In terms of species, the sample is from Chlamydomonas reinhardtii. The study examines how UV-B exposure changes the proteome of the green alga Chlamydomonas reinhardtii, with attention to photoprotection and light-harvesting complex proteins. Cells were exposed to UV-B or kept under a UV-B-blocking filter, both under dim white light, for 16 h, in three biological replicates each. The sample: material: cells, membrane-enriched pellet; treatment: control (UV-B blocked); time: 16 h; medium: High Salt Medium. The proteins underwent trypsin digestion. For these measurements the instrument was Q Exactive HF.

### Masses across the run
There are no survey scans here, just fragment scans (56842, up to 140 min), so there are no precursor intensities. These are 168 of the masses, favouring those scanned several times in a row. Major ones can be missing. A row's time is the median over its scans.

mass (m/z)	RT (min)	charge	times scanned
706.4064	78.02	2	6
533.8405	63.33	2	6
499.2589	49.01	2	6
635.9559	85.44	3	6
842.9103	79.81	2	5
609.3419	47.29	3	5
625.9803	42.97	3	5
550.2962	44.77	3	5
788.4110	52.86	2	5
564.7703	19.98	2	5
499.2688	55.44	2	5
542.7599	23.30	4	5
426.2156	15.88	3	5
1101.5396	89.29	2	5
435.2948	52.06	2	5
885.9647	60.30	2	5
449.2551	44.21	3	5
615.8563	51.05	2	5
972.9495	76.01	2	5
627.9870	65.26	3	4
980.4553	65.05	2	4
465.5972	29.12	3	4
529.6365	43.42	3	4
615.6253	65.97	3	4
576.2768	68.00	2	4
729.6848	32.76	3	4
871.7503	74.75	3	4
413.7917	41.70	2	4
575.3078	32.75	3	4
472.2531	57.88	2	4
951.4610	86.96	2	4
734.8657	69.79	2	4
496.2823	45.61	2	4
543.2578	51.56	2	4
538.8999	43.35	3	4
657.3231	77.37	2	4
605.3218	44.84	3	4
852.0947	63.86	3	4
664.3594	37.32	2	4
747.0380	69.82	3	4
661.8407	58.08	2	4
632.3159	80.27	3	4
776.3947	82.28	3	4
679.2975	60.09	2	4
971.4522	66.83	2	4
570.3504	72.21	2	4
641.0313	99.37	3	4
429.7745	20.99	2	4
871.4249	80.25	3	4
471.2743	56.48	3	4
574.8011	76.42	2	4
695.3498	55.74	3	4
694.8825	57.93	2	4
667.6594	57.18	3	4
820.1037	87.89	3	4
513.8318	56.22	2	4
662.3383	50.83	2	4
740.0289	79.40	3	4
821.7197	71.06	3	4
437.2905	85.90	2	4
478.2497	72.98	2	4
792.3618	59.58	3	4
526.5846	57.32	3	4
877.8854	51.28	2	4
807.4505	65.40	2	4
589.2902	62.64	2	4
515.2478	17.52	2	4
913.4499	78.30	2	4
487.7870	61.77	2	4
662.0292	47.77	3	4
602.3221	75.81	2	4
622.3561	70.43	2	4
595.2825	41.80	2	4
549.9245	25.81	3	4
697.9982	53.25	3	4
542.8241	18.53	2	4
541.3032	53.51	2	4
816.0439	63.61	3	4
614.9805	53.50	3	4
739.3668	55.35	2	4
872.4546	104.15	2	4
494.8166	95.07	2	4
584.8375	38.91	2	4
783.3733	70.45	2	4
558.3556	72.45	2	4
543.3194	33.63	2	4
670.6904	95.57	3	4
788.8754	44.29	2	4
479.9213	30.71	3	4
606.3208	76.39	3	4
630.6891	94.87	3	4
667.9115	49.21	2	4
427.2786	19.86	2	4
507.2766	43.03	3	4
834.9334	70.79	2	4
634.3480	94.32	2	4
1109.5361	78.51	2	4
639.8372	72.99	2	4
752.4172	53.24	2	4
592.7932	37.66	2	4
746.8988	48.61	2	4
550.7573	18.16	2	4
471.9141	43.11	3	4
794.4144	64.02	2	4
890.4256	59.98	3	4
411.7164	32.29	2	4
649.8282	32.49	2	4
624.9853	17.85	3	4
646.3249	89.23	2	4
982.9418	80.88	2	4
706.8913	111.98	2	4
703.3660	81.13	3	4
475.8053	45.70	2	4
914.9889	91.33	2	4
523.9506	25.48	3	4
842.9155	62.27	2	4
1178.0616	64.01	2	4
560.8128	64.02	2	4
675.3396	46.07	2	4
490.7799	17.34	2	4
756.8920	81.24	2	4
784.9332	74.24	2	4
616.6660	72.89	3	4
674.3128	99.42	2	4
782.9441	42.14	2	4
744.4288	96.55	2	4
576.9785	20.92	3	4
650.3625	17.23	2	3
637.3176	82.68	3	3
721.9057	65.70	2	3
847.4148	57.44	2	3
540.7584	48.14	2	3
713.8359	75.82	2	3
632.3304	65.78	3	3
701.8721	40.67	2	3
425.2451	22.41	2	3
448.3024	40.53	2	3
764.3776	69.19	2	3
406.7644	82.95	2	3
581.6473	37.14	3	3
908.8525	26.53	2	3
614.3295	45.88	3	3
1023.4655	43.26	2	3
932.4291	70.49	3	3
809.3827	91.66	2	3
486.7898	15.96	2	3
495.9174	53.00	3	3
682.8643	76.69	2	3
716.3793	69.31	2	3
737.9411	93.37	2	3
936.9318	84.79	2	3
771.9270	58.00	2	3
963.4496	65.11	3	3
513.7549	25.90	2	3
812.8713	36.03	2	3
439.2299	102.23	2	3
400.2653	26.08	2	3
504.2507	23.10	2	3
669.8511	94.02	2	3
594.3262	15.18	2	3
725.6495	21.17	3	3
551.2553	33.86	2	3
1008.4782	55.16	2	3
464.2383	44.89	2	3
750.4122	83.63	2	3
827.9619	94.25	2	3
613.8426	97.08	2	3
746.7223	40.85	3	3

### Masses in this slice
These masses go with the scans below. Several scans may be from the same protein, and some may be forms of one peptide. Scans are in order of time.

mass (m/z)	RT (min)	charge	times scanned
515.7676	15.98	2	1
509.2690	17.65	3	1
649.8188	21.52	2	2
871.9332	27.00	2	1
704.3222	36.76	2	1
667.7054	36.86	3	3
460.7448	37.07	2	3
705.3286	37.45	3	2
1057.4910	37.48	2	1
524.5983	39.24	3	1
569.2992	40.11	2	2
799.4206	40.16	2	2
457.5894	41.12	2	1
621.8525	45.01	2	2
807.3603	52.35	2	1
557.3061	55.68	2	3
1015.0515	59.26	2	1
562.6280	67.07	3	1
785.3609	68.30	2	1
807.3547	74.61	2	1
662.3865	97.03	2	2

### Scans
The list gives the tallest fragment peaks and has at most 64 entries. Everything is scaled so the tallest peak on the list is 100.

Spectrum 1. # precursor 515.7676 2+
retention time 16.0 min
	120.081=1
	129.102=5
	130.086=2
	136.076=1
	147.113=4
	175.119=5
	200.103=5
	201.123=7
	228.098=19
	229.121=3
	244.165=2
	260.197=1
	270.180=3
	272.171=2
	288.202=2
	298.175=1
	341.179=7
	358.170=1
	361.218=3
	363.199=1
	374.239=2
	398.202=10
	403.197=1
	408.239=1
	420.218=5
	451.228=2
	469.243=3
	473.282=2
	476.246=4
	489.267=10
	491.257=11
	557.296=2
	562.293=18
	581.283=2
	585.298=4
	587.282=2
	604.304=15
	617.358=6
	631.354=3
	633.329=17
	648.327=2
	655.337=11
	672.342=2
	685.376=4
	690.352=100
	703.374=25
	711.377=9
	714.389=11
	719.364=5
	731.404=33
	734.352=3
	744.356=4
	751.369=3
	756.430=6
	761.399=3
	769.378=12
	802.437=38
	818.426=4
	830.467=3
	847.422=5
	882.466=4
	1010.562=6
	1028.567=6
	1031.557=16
Ranked matches: {"[Formyl]-GAALGAAAGTSR": "likely"}
Annotated peaks:
| m/z | ion |
|---|---|
| 690.352 | y8 |
| 228.098 | b3 |
| 562.293 | y6 |
| 633.329 | y7 |
| 769.378 | b10 |
| 491.257 | y5 |
| 398.202 | b5 |
| 341.179 | b4 |
| 420.218 | y4 |
| 200.103 | a3 |
| 175.119 | y1 |
| 469.243 | b6 |
| 751.369 | b10-H2O |
| 672.342 | y8-H2O |
| 451.228 | b6-H2O |
| 363.199 | y3 |
| 403.197 | y4-NH3 |

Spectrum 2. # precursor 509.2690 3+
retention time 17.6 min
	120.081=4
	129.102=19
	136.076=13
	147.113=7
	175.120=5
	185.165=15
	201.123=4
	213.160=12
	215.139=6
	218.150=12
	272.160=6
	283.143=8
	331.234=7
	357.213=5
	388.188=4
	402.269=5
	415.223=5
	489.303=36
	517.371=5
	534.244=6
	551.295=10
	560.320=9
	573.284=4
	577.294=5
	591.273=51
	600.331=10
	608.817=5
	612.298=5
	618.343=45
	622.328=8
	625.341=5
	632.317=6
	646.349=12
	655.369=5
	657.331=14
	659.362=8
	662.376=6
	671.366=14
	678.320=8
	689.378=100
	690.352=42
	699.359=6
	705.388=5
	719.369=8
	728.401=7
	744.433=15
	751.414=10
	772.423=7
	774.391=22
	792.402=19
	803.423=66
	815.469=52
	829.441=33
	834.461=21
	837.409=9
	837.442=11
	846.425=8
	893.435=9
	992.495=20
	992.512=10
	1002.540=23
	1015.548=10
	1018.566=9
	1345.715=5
Ranked matches: {"VKELYGM[Oxidation]AESALAK": "confident"}
Annotated peaks:
| m/z | ion |
|---|---|
| 689.378 | y7 |
| 618.343 | y6 |
| 690.352 | b13(2+) |
| 489.303 | y5 |
| 829.441 | y9-CH4SO |
| 129.102 | y1-H2O |
| 671.366 | y7-H2O |
| 136.076 | Imm-Y |
| 218.150 | y2 |
| 600.331 | y6-H2O |
| 837.409 | b7 |
| 893.435 | y9 |
| 772.423 | y8-CH4SO |
| 331.234 | y3 |
| 147.113 | y1 |
| 272.160 | int(SAL) |
| 402.269 | y4 |
| 357.213 | b3 |
| 201.123 | y2-NH3 |

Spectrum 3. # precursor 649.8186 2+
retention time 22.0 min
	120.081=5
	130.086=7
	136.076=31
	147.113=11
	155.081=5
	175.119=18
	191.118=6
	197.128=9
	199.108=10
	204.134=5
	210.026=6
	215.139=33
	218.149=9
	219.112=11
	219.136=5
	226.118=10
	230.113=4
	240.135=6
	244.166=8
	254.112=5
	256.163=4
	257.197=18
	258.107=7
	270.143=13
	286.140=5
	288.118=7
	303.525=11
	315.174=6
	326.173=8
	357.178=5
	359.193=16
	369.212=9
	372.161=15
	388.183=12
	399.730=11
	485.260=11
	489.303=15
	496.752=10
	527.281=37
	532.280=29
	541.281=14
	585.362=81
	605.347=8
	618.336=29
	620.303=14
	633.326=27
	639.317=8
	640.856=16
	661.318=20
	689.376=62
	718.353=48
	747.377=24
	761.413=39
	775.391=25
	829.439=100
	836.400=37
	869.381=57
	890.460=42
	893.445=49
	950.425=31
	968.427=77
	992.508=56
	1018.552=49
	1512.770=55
Compared with scan 2, the neutral mass is about 227.16 Da lighter. Recurring here: scan 2's y1, y2, y5, y6, y7 and y9.
Ranked matches: {"ELYGM[Oxidation]AESALAK": "confident"}
Annotated peaks:
| m/z | ion |
|---|---|
| 829.439 | y9-CH4SO |
| 689.376 | y7 |
| 992.508 | y10-CH4SO |
| 893.445 | y9 |
| 215.139 | a2 |
| 136.076 | Imm-Y |
| 618.336 | y6 |
| 489.303 | y5 |
| 388.183 | b3-H2O |
| 147.113 | y1 |
| 218.149 | y2 |
| 130.086 | y1-NH3 |

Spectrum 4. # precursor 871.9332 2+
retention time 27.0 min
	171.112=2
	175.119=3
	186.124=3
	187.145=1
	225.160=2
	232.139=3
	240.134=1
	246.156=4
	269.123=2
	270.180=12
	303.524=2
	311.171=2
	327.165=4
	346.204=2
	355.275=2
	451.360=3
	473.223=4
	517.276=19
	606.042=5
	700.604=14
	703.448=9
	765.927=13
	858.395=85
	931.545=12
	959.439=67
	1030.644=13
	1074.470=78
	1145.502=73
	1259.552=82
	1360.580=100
Ranked matches: {"LGVLTNADTPEDAAEAR": "confident"}
Annotated peaks:
| m/z | ion |
|---|---|
| 1360.580 | y13 |
| 858.395 | y8 |
| 1259.552 | y12 |
| 1074.470 | y10 |
| 1145.502 | y11 |
| 959.439 | y9 |
| 517.276 | y5 |
| 270.180 | b3 |
| 246.156 | y2 |
| 175.119 | y1 |
| 171.112 | b2 |

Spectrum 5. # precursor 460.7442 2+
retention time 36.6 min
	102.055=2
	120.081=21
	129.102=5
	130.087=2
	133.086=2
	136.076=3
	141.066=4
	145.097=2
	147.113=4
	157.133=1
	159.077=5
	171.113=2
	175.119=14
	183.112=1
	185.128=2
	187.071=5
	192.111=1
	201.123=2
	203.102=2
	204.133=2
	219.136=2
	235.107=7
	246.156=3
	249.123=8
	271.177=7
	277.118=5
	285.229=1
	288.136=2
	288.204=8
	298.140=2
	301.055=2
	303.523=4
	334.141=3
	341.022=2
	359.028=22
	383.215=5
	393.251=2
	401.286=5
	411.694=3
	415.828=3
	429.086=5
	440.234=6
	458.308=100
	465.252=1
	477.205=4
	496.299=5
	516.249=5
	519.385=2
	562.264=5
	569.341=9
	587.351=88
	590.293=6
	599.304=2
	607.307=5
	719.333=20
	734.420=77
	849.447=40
Ranked matches: {"ADFEGILR": "confident"}
Annotated peaks:
| m/z | ion |
|---|---|
| 458.308 | y4 |
| 587.351 | y5 |
| 734.420 | y6 |
| 849.447 | y7 |
| 120.081 | Imm-F |
| 175.119 | y1 |
| 569.341 | y5-H2O |
| 249.123 | int(FE-CO) |
| 288.204 | y2 |
| 271.177 | y2-NH3 |
| 401.286 | y3 |
| 187.071 | b2 |
| 159.077 | a2 |
| 277.118 | int(FE) |
| 334.141 | b3 |
| 102.055 | Imm-E |
| 171.113 | int(GI) |

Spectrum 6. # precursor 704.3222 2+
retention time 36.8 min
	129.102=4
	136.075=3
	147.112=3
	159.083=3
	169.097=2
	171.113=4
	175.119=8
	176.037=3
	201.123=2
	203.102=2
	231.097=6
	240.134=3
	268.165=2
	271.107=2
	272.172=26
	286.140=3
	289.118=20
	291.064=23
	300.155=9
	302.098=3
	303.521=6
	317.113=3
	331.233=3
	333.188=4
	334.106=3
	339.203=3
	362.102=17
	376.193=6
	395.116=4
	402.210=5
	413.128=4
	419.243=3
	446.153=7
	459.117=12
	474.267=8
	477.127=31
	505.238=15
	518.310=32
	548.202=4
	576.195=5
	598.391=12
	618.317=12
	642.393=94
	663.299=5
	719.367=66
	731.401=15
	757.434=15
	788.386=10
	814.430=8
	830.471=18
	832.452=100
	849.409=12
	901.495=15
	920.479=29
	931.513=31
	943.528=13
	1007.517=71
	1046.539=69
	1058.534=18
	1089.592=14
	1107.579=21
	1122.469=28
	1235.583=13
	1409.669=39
Ranked matches: {"[Formyl]-M[Oxidation]DADVLTIENSR": "probable"}
Annotated peaks:
| m/z | ion |
|---|---|
| 832.452 | y7 |
| 1046.539 | y9 |
| 719.367 | y6 |
| 477.127 | b4 |
| 931.513 | y8 |
| 291.064 | b2 |
| 362.102 | b3 |
| 505.238 | y4 |
| 459.117 | b4-H2O |
| 618.317 | y5 |
| 175.119 | y1 |
| 814.430 | y7-H2O |
| 376.193 | y3 |
| 576.195 | b5 |
| 548.202 | a5 |
| 413.128 | b4-CH4SO |
| 334.106 | a3 |
| 286.140 | int(ADV) |
| 302.098 | int(DAD) |
| 176.037 | b1 |

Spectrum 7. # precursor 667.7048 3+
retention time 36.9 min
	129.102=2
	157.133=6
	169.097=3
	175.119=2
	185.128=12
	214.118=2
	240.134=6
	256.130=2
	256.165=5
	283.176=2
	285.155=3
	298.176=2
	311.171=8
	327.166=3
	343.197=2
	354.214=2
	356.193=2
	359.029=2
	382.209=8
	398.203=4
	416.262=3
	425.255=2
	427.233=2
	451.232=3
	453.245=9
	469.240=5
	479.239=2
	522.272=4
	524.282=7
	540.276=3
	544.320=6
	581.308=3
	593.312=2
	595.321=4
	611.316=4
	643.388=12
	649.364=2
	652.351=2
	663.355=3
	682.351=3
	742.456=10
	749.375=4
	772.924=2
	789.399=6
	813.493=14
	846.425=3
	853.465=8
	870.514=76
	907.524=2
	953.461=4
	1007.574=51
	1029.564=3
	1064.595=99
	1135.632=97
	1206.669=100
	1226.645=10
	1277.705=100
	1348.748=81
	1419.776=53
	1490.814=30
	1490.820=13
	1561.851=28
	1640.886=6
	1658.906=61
Ranked matches: {"LAASPAAAAAAAGHGAVVQLQR": "confident"}
Annotated peaks:
| m/z | ion |
|---|---|
| 1277.705 | y13 |
| 1206.669 | y12 |
| 1064.595 | y10 |
| 1135.632 | y11 |
| 1348.748 | y14 |
| 870.514 | y8 |
| 1658.906 | y18 |
| 1419.776 | y15 |
| 1007.574 | y9 |
| 1561.851 | y17 |
| 813.493 | y7 |
| 1490.820 | y16 |
| 643.388 | y5 |
| 185.128 | b2 |
| 742.456 | y6 |
| 453.245 | int(PAAAAA) |
| 382.209 | int(PAAAA) |
| 311.171 | int(PAAA) |
| 240.134 | int(PAA) |
| 544.320 | y4 |
| 157.133 | a2 |
| 256.165 | b3 |
| 595.321 | y12-NH3(2+) |
| 285.155 | int(AAAA) |
| 169.097 | int(PA) |
| 327.166 | int(AASP) |
| 416.262 | y3 |
| 343.197 | b4 |
| 772.924 | y17-NH3(2+) |
| 256.130 | int(ASP) |
| 214.118 | int(AAA) |
| 175.119 | y1 |

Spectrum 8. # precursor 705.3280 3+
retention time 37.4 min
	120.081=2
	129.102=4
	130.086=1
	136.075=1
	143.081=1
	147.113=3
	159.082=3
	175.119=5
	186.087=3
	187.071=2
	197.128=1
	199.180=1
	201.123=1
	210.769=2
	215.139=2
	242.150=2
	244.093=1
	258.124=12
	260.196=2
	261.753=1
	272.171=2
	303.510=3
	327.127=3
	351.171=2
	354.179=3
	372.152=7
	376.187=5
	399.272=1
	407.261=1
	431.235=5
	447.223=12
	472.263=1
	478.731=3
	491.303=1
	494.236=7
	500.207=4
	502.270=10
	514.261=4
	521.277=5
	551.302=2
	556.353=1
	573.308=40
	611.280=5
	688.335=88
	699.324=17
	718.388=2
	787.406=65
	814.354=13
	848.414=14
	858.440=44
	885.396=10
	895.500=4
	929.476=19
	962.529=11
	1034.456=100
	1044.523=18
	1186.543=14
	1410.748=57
Ranked matches: {"AGGDAPAASTEAADAAVDAANAAR": "confident"}
Annotated peaks:
| m/z | ion |
|---|---|
| 688.335 | y7 |
| 787.406 | y8 |
| 858.440 | y9 |
| 573.308 | y6 |
| 929.476 | y10 |
| 699.324 | precursor-H2O(3+) |
| 502.270 | y5 |
| 372.152 | b5 |
| 611.280 | b8 |
| 175.119 | y1 |
| 431.235 | y4 |
| 186.087 | b3 |
| 242.150 | int(AAV) |
| 187.071 | int(DA) |
| 244.093 | int(GDA) |
| 143.081 | int(AA) |

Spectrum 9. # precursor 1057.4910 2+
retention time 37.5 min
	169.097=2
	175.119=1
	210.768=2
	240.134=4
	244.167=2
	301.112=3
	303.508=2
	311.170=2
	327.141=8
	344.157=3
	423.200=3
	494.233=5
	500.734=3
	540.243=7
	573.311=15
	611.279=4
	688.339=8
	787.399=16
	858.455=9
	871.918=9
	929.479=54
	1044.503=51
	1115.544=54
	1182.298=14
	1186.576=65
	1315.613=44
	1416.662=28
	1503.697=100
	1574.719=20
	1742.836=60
The same neutral mass as scan 8, at another charge and at about the same time. Recurring here: scan 8's b8, y1, y6, y7, y8, y9 and y10.
Ranked matches: {"AGGDAPAASTEAADAAVDAANAAR": "confident"}
Annotated peaks:
| m/z | ion |
|---|---|
| 1503.697 | y16 |
| 1186.576 | y13 |
| 1742.836 | y19 |
| 929.479 | y10 |
| 1115.544 | y12 |
| 1044.503 | y11 |
| 1315.613 | y14 |
| 1416.662 | y15 |
| 1574.719 | y17 |
| 787.399 | y8 |
| 573.311 | y6 |
| 871.918 | y19(2+) |
| 858.455 | y9 |
| 688.339 | y7 |
| 540.243 | b7 |
| 611.279 | b8 |
| 240.134 | int(APA) |
| 301.112 | b4 |
| 169.097 | int(AP) |
| 311.170 | int(APAA) |
| 175.119 | y1 |

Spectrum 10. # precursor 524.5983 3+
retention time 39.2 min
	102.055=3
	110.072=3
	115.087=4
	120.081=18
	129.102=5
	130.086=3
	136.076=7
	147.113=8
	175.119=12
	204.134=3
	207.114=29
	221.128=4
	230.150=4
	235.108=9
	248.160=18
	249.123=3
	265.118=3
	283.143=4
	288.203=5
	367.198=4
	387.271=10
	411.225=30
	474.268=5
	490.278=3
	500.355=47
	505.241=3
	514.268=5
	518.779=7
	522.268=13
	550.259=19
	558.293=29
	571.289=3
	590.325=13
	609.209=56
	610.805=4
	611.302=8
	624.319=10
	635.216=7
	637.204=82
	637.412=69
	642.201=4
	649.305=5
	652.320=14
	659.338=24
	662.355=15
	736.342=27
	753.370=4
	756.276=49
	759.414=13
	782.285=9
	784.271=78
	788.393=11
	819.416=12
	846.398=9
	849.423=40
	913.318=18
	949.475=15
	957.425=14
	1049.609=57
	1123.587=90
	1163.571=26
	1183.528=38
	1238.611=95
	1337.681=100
Ranked matches: {"SFVDSGILSGRYDR": "confident"}
Annotated peaks:
| m/z | ion |
|---|---|
| 1337.681 | y12 |
| 1238.611 | y11 |
| 1123.587 | y10 |
| 849.423 | y7-NH3 |
| 207.114 | a2 |
| 736.342 | y6-NH3 |
| 120.081 | Imm-F |
| 175.119 | y1 |
| 235.108 | b2 |
| 611.302 | y11-NH3(2+) |
| 518.779 | y9(2+) |
| 136.076 | Imm-Y |
| 649.305 | y5-NH3 |
| 610.805 | y11-H2O(2+) |
| 753.370 | y6 |

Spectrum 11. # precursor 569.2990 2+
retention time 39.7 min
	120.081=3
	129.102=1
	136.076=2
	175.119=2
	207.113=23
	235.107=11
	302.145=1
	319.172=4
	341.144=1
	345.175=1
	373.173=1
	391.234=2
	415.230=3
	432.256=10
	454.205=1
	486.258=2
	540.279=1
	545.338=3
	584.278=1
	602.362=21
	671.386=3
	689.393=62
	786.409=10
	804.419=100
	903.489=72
Compared with scan 10, this peptide measures about 434.19 Da lighter. Recurring here: scan 10's b2 and y1. Moved by the same mass: scan 10's y6 to 319.172 (y3 here), y10 to 689.393 (y7 here), y11 to 804.419 (y8 here), y12 to 903.489 (y9 here).
Ranked matches: {"SFVDSGILSGR": "confident"}
Annotated peaks:
| m/z | ion |
|---|---|
| 804.419 | y8 |
| 903.489 | y9 |
| 689.393 | y7 |
| 207.113 | a2 |
| 602.362 | y6 |
| 235.107 | b2 |
| 786.409 | y8-H2O |
| 432.256 | y4 |
| 319.172 | y3 |
| 120.081 | Imm-F |
| 545.338 | y5 |
| 415.230 | y4-NH3 |
| 671.386 | y7-H2O |
| 175.119 | y1 |
| 373.173 | int(DSGI) |
| 302.145 | y3-NH3 |

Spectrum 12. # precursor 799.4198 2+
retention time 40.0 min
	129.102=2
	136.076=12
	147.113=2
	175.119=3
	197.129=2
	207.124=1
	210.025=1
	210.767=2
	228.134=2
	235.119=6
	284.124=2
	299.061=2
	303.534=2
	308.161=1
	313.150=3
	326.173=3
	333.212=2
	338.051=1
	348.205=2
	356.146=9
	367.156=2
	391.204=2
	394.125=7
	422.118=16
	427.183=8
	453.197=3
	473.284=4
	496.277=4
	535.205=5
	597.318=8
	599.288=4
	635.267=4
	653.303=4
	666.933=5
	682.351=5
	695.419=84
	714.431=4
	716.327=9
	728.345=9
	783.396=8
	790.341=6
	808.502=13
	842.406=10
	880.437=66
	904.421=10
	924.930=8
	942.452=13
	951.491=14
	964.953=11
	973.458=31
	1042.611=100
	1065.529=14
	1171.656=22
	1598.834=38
Ranked matches: {"[Formyl]-TPEAEPHLPPALAAR": "probable"}
Annotated peaks:
| m/z | ion |
|---|---|
| 1042.611 | y10 |
| 695.419 | y7 |
| 1171.656 | y11 |
| 808.502 | y8 |
| 356.146 | b3 |
| 427.183 | b4 |
| 790.341 | b7 |
| 235.119 | int(PH) |
| 635.267 | b6-H2O |
| 473.284 | y9(2+) |
| 175.119 | y1 |
| 348.205 | int(PHL) |
| 207.124 | int(PH-CO) |

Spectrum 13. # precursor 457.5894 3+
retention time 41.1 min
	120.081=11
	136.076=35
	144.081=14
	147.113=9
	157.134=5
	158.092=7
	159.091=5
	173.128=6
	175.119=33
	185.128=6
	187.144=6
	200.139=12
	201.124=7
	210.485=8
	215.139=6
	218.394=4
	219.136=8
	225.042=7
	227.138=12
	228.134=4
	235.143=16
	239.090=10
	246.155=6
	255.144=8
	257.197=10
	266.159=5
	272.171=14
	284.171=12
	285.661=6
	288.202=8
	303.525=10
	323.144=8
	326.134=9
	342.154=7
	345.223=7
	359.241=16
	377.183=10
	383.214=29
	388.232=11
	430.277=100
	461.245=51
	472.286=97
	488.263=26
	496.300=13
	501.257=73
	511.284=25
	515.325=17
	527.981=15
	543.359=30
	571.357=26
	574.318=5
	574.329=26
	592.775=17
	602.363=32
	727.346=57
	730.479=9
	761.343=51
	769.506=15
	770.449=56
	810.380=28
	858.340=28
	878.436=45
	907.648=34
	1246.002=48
Ranked matches: {"TRGWPETIAALR": "confident"}
Annotated peaks:
| m/z | ion |
|---|---|
| 430.277 | y4 |
| 501.257 | b4 |
| 727.346 | b6 |
| 175.119 | y1 |
| 543.359 | y5 |
| 810.380 | b7-H2O |
| 359.241 | y3 |
| 288.202 | y2 |
| 158.092 | b3(2+) |
| 159.091 | Imm-W |

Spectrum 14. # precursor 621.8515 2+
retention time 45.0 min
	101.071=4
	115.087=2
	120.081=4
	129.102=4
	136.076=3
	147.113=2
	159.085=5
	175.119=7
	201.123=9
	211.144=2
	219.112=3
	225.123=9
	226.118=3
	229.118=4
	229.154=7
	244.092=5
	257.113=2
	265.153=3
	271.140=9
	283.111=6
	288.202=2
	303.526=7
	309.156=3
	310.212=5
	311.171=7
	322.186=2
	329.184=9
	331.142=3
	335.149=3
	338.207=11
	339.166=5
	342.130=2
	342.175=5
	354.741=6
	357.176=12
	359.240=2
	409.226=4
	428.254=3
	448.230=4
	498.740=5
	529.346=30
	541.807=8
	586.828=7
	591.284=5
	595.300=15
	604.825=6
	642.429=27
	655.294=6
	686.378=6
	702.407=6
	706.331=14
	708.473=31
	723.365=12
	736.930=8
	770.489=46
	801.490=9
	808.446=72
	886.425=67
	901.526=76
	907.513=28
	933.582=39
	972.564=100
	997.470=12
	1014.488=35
Ranked matches: {"AAQAMQLGLALR": "confident"}
Annotated peaks:
| m/z | ion |
|---|---|
| 972.564 | y9 |
| 901.526 | y8 |
| 770.489 | y7 |
| 529.346 | y5 |
| 642.429 | y6 |
| 271.140 | b3 |
| 175.119 | y1 |
| 342.175 | b4 |
| 101.071 | Imm-Q |
| 331.142 | int(QAM) |
| 288.202 | y2 |
| 359.240 | y3 |
| 115.087 | a2 |
Probable co-eluting peptide: DLQYQFLC[Carbamidomethyl]R/2 at m/z 621.80, with b2 229.118, y2 335.149, b3 357.176, y3 448.230, y4 595.300, y6 886.425, y7 1014.488

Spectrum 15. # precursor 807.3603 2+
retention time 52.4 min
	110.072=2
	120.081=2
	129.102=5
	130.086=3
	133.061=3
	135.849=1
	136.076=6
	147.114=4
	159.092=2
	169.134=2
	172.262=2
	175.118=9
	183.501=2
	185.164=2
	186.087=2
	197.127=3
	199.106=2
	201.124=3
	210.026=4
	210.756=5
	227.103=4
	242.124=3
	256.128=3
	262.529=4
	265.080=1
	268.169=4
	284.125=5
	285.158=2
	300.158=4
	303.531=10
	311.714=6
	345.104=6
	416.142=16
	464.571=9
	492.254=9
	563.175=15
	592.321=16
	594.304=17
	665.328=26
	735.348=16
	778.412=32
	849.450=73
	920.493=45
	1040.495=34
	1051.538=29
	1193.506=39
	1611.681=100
Ranked matches: {"[Formyl]-SDNAM[Oxidation]MAALAAAGYGR": "probable"}
Annotated peaks:
| m/z | ion |
|---|---|
| 849.450 | y9 |
| 920.493 | y10 |
| 778.412 | y8 |
| 1051.538 | y11 |
| 665.328 | y7 |
| 594.304 | y6 |
| 416.142 | b4 |
| 563.175 | b5 |
| 175.118 | y1 |
| 345.104 | b3 |
| 136.076 | Imm-Y |
| 186.087 | int(NA) |

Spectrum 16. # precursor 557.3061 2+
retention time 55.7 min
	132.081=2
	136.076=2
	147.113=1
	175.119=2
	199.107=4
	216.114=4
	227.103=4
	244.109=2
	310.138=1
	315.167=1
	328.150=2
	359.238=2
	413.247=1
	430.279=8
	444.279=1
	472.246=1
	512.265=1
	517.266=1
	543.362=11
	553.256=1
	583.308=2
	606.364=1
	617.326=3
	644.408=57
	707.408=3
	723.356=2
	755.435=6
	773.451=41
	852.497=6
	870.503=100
Relative to scan 13, the neutral mass is about 257.15 Da lighter. Recurring here: scan 13's y1, y3, y4 and y5. Moved by the same mass: that scan's b4 to 244.109 (b2 here).
Ranked matches: {"GWPETIAALR": "confident"}
Annotated peaks:
| m/z | ion |
|---|---|
| 870.503 | y8 |
| 644.408 | y6 |
| 773.451 | y7 |
| 543.362 | y5 |
| 430.279 | y4 |
| 755.435 | y7-H2O |
| 852.497 | y8-H2O |
| 227.103 | int(PE) |
| 216.114 | a2 |
| 199.107 | int(PE-CO) |
| 244.109 | b2 |
| 328.150 | int(PET) |
| 175.119 | y1 |
| 359.238 | y3 |
| 583.308 | int(PETIAA) |
| 413.247 | y4-NH3 |
| 310.138 | int(PET-H2O) |

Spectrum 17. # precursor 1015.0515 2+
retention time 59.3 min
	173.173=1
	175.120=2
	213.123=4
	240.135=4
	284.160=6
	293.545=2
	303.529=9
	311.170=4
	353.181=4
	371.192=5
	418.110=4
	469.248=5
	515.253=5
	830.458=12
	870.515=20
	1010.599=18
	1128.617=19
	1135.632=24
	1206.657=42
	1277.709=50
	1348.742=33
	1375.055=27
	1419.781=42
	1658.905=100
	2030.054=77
Ranked matches: {"[Formyl]-LAASPAAAAAAAGHGAVVQLQR": "unlikely"}
Annotated peaks:
| m/z | ion |
|---|---|
| 1658.905 | y18 |
| 1277.709 | y13 |
| 1419.781 | y15 |
| 1348.742 | y14 |
| 1135.632 | y11 |
| 870.515 | y8 |
| 284.160 | b3 |
| 371.192 | b4 |
| 311.170 | int(PAAA) |
| 353.181 | b4-H2O |
| 213.123 | b2 |
| 240.135 | int(PAA) |
| 175.120 | y1 |

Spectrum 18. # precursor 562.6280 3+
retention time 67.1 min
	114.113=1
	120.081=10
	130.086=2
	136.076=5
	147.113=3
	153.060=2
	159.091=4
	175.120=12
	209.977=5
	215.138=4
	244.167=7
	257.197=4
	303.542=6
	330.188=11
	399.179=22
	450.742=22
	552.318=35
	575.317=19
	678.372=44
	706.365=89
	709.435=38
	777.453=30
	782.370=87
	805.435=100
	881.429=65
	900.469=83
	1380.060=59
Ranked matches: {"C[Pyro-carbamidomethyl]VRPPLVVDDITYR": "possible"}
Annotated peaks:
| m/z | ion |
|---|---|
| 805.435 | b7 |
| 706.365 | b6 |
| 782.370 | y6 |
| 881.429 | y7 |
| 678.372 | a6 |
| 552.318 | y4 |
| 399.179 | b3 |
| 175.120 | y1 |
| 136.076 | Imm-Y |
| 215.138 | int(IT) |

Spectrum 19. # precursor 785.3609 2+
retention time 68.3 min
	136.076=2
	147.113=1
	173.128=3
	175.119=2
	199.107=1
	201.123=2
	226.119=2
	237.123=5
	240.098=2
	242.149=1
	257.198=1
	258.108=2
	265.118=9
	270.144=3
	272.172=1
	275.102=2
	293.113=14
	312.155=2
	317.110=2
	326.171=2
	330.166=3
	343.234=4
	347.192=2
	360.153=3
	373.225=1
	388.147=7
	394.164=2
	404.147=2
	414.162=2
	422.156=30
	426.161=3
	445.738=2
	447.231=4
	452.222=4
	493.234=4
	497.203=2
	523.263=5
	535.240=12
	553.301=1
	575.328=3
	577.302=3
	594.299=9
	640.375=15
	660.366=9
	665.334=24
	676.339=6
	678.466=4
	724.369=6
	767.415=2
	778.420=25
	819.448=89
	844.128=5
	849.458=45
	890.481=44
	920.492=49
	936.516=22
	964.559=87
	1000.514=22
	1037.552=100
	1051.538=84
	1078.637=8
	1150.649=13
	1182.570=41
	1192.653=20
Compared with scan 15, the neutral mass is about 44.00 Da lighter. Shared peaks include scan 15's y1, y6, y7, y8, y9, y10 and y11.
Ranked matches: {"SDNAMMAALAAAGYGR": "confident"}
Annotated peaks:
| m/z | ion |
|---|---|
| 1051.538 | y11 |
| 920.492 | y10 |
| 849.458 | y9 |
| 1182.570 | y12 |
| 778.420 | y8 |
| 665.334 | y7 |
| 594.299 | y6 |
| 388.147 | b4 |
| 523.263 | y5 |
| 452.222 | y4 |
| 360.153 | a4 |
| 175.119 | y1 |
| 136.076 | Imm-Y |
| 317.110 | b3 |

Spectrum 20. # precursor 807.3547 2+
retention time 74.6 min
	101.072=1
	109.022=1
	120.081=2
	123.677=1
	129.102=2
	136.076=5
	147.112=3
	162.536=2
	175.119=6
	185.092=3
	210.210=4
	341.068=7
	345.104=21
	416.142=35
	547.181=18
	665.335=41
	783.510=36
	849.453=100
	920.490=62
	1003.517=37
Ranked matches: {"[Formyl]-SDNAMM[Oxidation]AALAAAGYGR": "possible"}
Annotated peaks:
| m/z | ion |
|---|---|
| 849.453 | y9 |
| 920.490 | y10 |
| 665.335 | y7 |
| 416.142 | b4 |
| 345.104 | b3 |
| 547.181 | b5 |
| 175.119 | y1 |
| 136.076 | Imm-Y |

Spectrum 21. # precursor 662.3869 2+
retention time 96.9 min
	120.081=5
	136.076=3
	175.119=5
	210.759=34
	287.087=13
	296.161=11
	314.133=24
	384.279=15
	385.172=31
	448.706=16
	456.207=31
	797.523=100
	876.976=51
Ranked matches: {"[Formyl]-LGDAAAPLLLSVR": "possible"}
Annotated peaks:
| m/z | ion |
|---|---|
| 797.523 | y7 |
| 385.172 | b4 |
| 456.207 | b5 |
| 314.133 | b3 |
| 175.119 | y1 |

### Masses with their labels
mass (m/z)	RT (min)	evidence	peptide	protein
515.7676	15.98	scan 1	[Formyl]-GAALGAAAGTSR (uncertain)	5-methyltetrahydropteroyltriglutamate--homocysteine S-methyltransferase (A8JH37), if the peptide is right
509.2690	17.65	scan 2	VKELYGM[Oxidation]AESALAK	Uncharacterized protein (A0A2K3D6A0)
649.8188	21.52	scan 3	ELYGM[Oxidation]AESALAK	Uncharacterized protein (A0A2K3D6A0)
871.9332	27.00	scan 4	LGVLTNADTPEDAAEAR	pyruvate, phosphate dikinase (A0A2K3CR97)
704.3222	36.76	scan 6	[Formyl]-M[Oxidation]DADVLTIENSR	5-methyltetrahydropteroyltriglutamate--homocysteine S-methyltransferase (A8JH37)
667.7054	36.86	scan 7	LAASPAAAAAAAGHGAVVQLQR	5-methyltetrahydropteroyltriglutamate--homocysteine S-methyltransferase (A8JH37)
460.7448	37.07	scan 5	ADFEGILR	pyruvate, phosphate dikinase (A0A2K3CR97)
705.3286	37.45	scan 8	AGGDAPAASTEAADAAVDAANAAR	Uncharacterized protein (A0A2K3D6A0)
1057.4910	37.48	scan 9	AGGDAPAASTEAADAAVDAANAAR	Uncharacterized protein (A0A2K3D6A0)
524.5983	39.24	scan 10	SFVDSGILSGRYDR	5-methyltetrahydropteroyltriglutamate--homocysteine S-methyltransferase (A8JH37)
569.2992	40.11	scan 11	SFVDSGILSGR	5-methyltetrahydropteroyltriglutamate--homocysteine S-methyltransferase (A8JH37)
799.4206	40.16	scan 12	[Formyl]-TPEAEPHLPPALAAR	5-methyltetrahydropteroyltriglutamate--homocysteine S-methyltransferase (A8JH37)
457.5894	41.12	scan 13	TRGWPETIAALR	5-methyltetrahydropteroyltriglutamate--homocysteine S-methyltransferase (A8JH37)
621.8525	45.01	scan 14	AAQAMQLGLALR	5-methyltetrahydropteroyltriglutamate--homocysteine S-methyltransferase (A8JH37)
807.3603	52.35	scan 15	[Formyl]-SDNAM[Oxidation]MAALAAAGYGR	5-methyltetrahydropteroyltriglutamate--homocysteine S-methyltransferase (A8JH37)
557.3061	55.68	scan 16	GWPETIAALR	5-methyltetrahydropteroyltriglutamate--homocysteine S-methyltransferase (A8JH37)
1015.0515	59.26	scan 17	[Formyl]-LAASPAAAAAAAGHGAVVQLQR (only a guess)	5-methyltetrahydropteroyltriglutamate--homocysteine S-methyltransferase (A8JH37), if the peptide is right
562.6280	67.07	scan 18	C[Pyro-carbamidomethyl]VRPPLVVDDITYR (only a guess)	5-methyltetrahydropteroyltriglutamate--homocysteine S-methyltransferase (A8JH37), if the peptide is right
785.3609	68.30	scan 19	SDNAMMAALAAAGYGR	5-methyltetrahydropteroyltriglutamate--homocysteine S-methyltransferase (A8JH37)
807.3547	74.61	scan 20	[Formyl]-SDNAMM[Oxidation]AALAAAGYGR (only a guess)	5-methyltetrahydropteroyltriglutamate--homocysteine S-methyltransferase (A8JH37), if the peptide is right
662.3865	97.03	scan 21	[Formyl]-LGDAAAPLLLSVR (only a guess)	pyruvate, phosphate dikinase (A0A2K3CR97), if the peptide is right

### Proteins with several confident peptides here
- Scans 2, 3, 8 and 9: 3 peptides of Uncharacterized protein (CHLRE_12g549350v5, A0A2K3D6A0). These scans cover residues 109-132 and 272-285 of its 287 residues.
- Scans 4 and 5: 2 peptides of pyruvate, phosphate dikinase (CHLRE_17g734548v5, A0A2K3CR97). These scans cover residues 616-632 and 683-690 of its 967 residues. Scan 21 may belong here too.
- Scans 6, 7, 10, 11, 12, 13, 14, 15, 16 and 19: 9 peptides of 5-methyltetrahydropteroyltriglutamate--homocysteine S-methyltransferase (CHLRE_03g180750v5, A8JH37). These scans cover residues 355-369, 386-407, 590-601, 676-703, 729-742 and 753-764 of its 815 residues. Scans 1, 17, 18 and 20 may belong here too.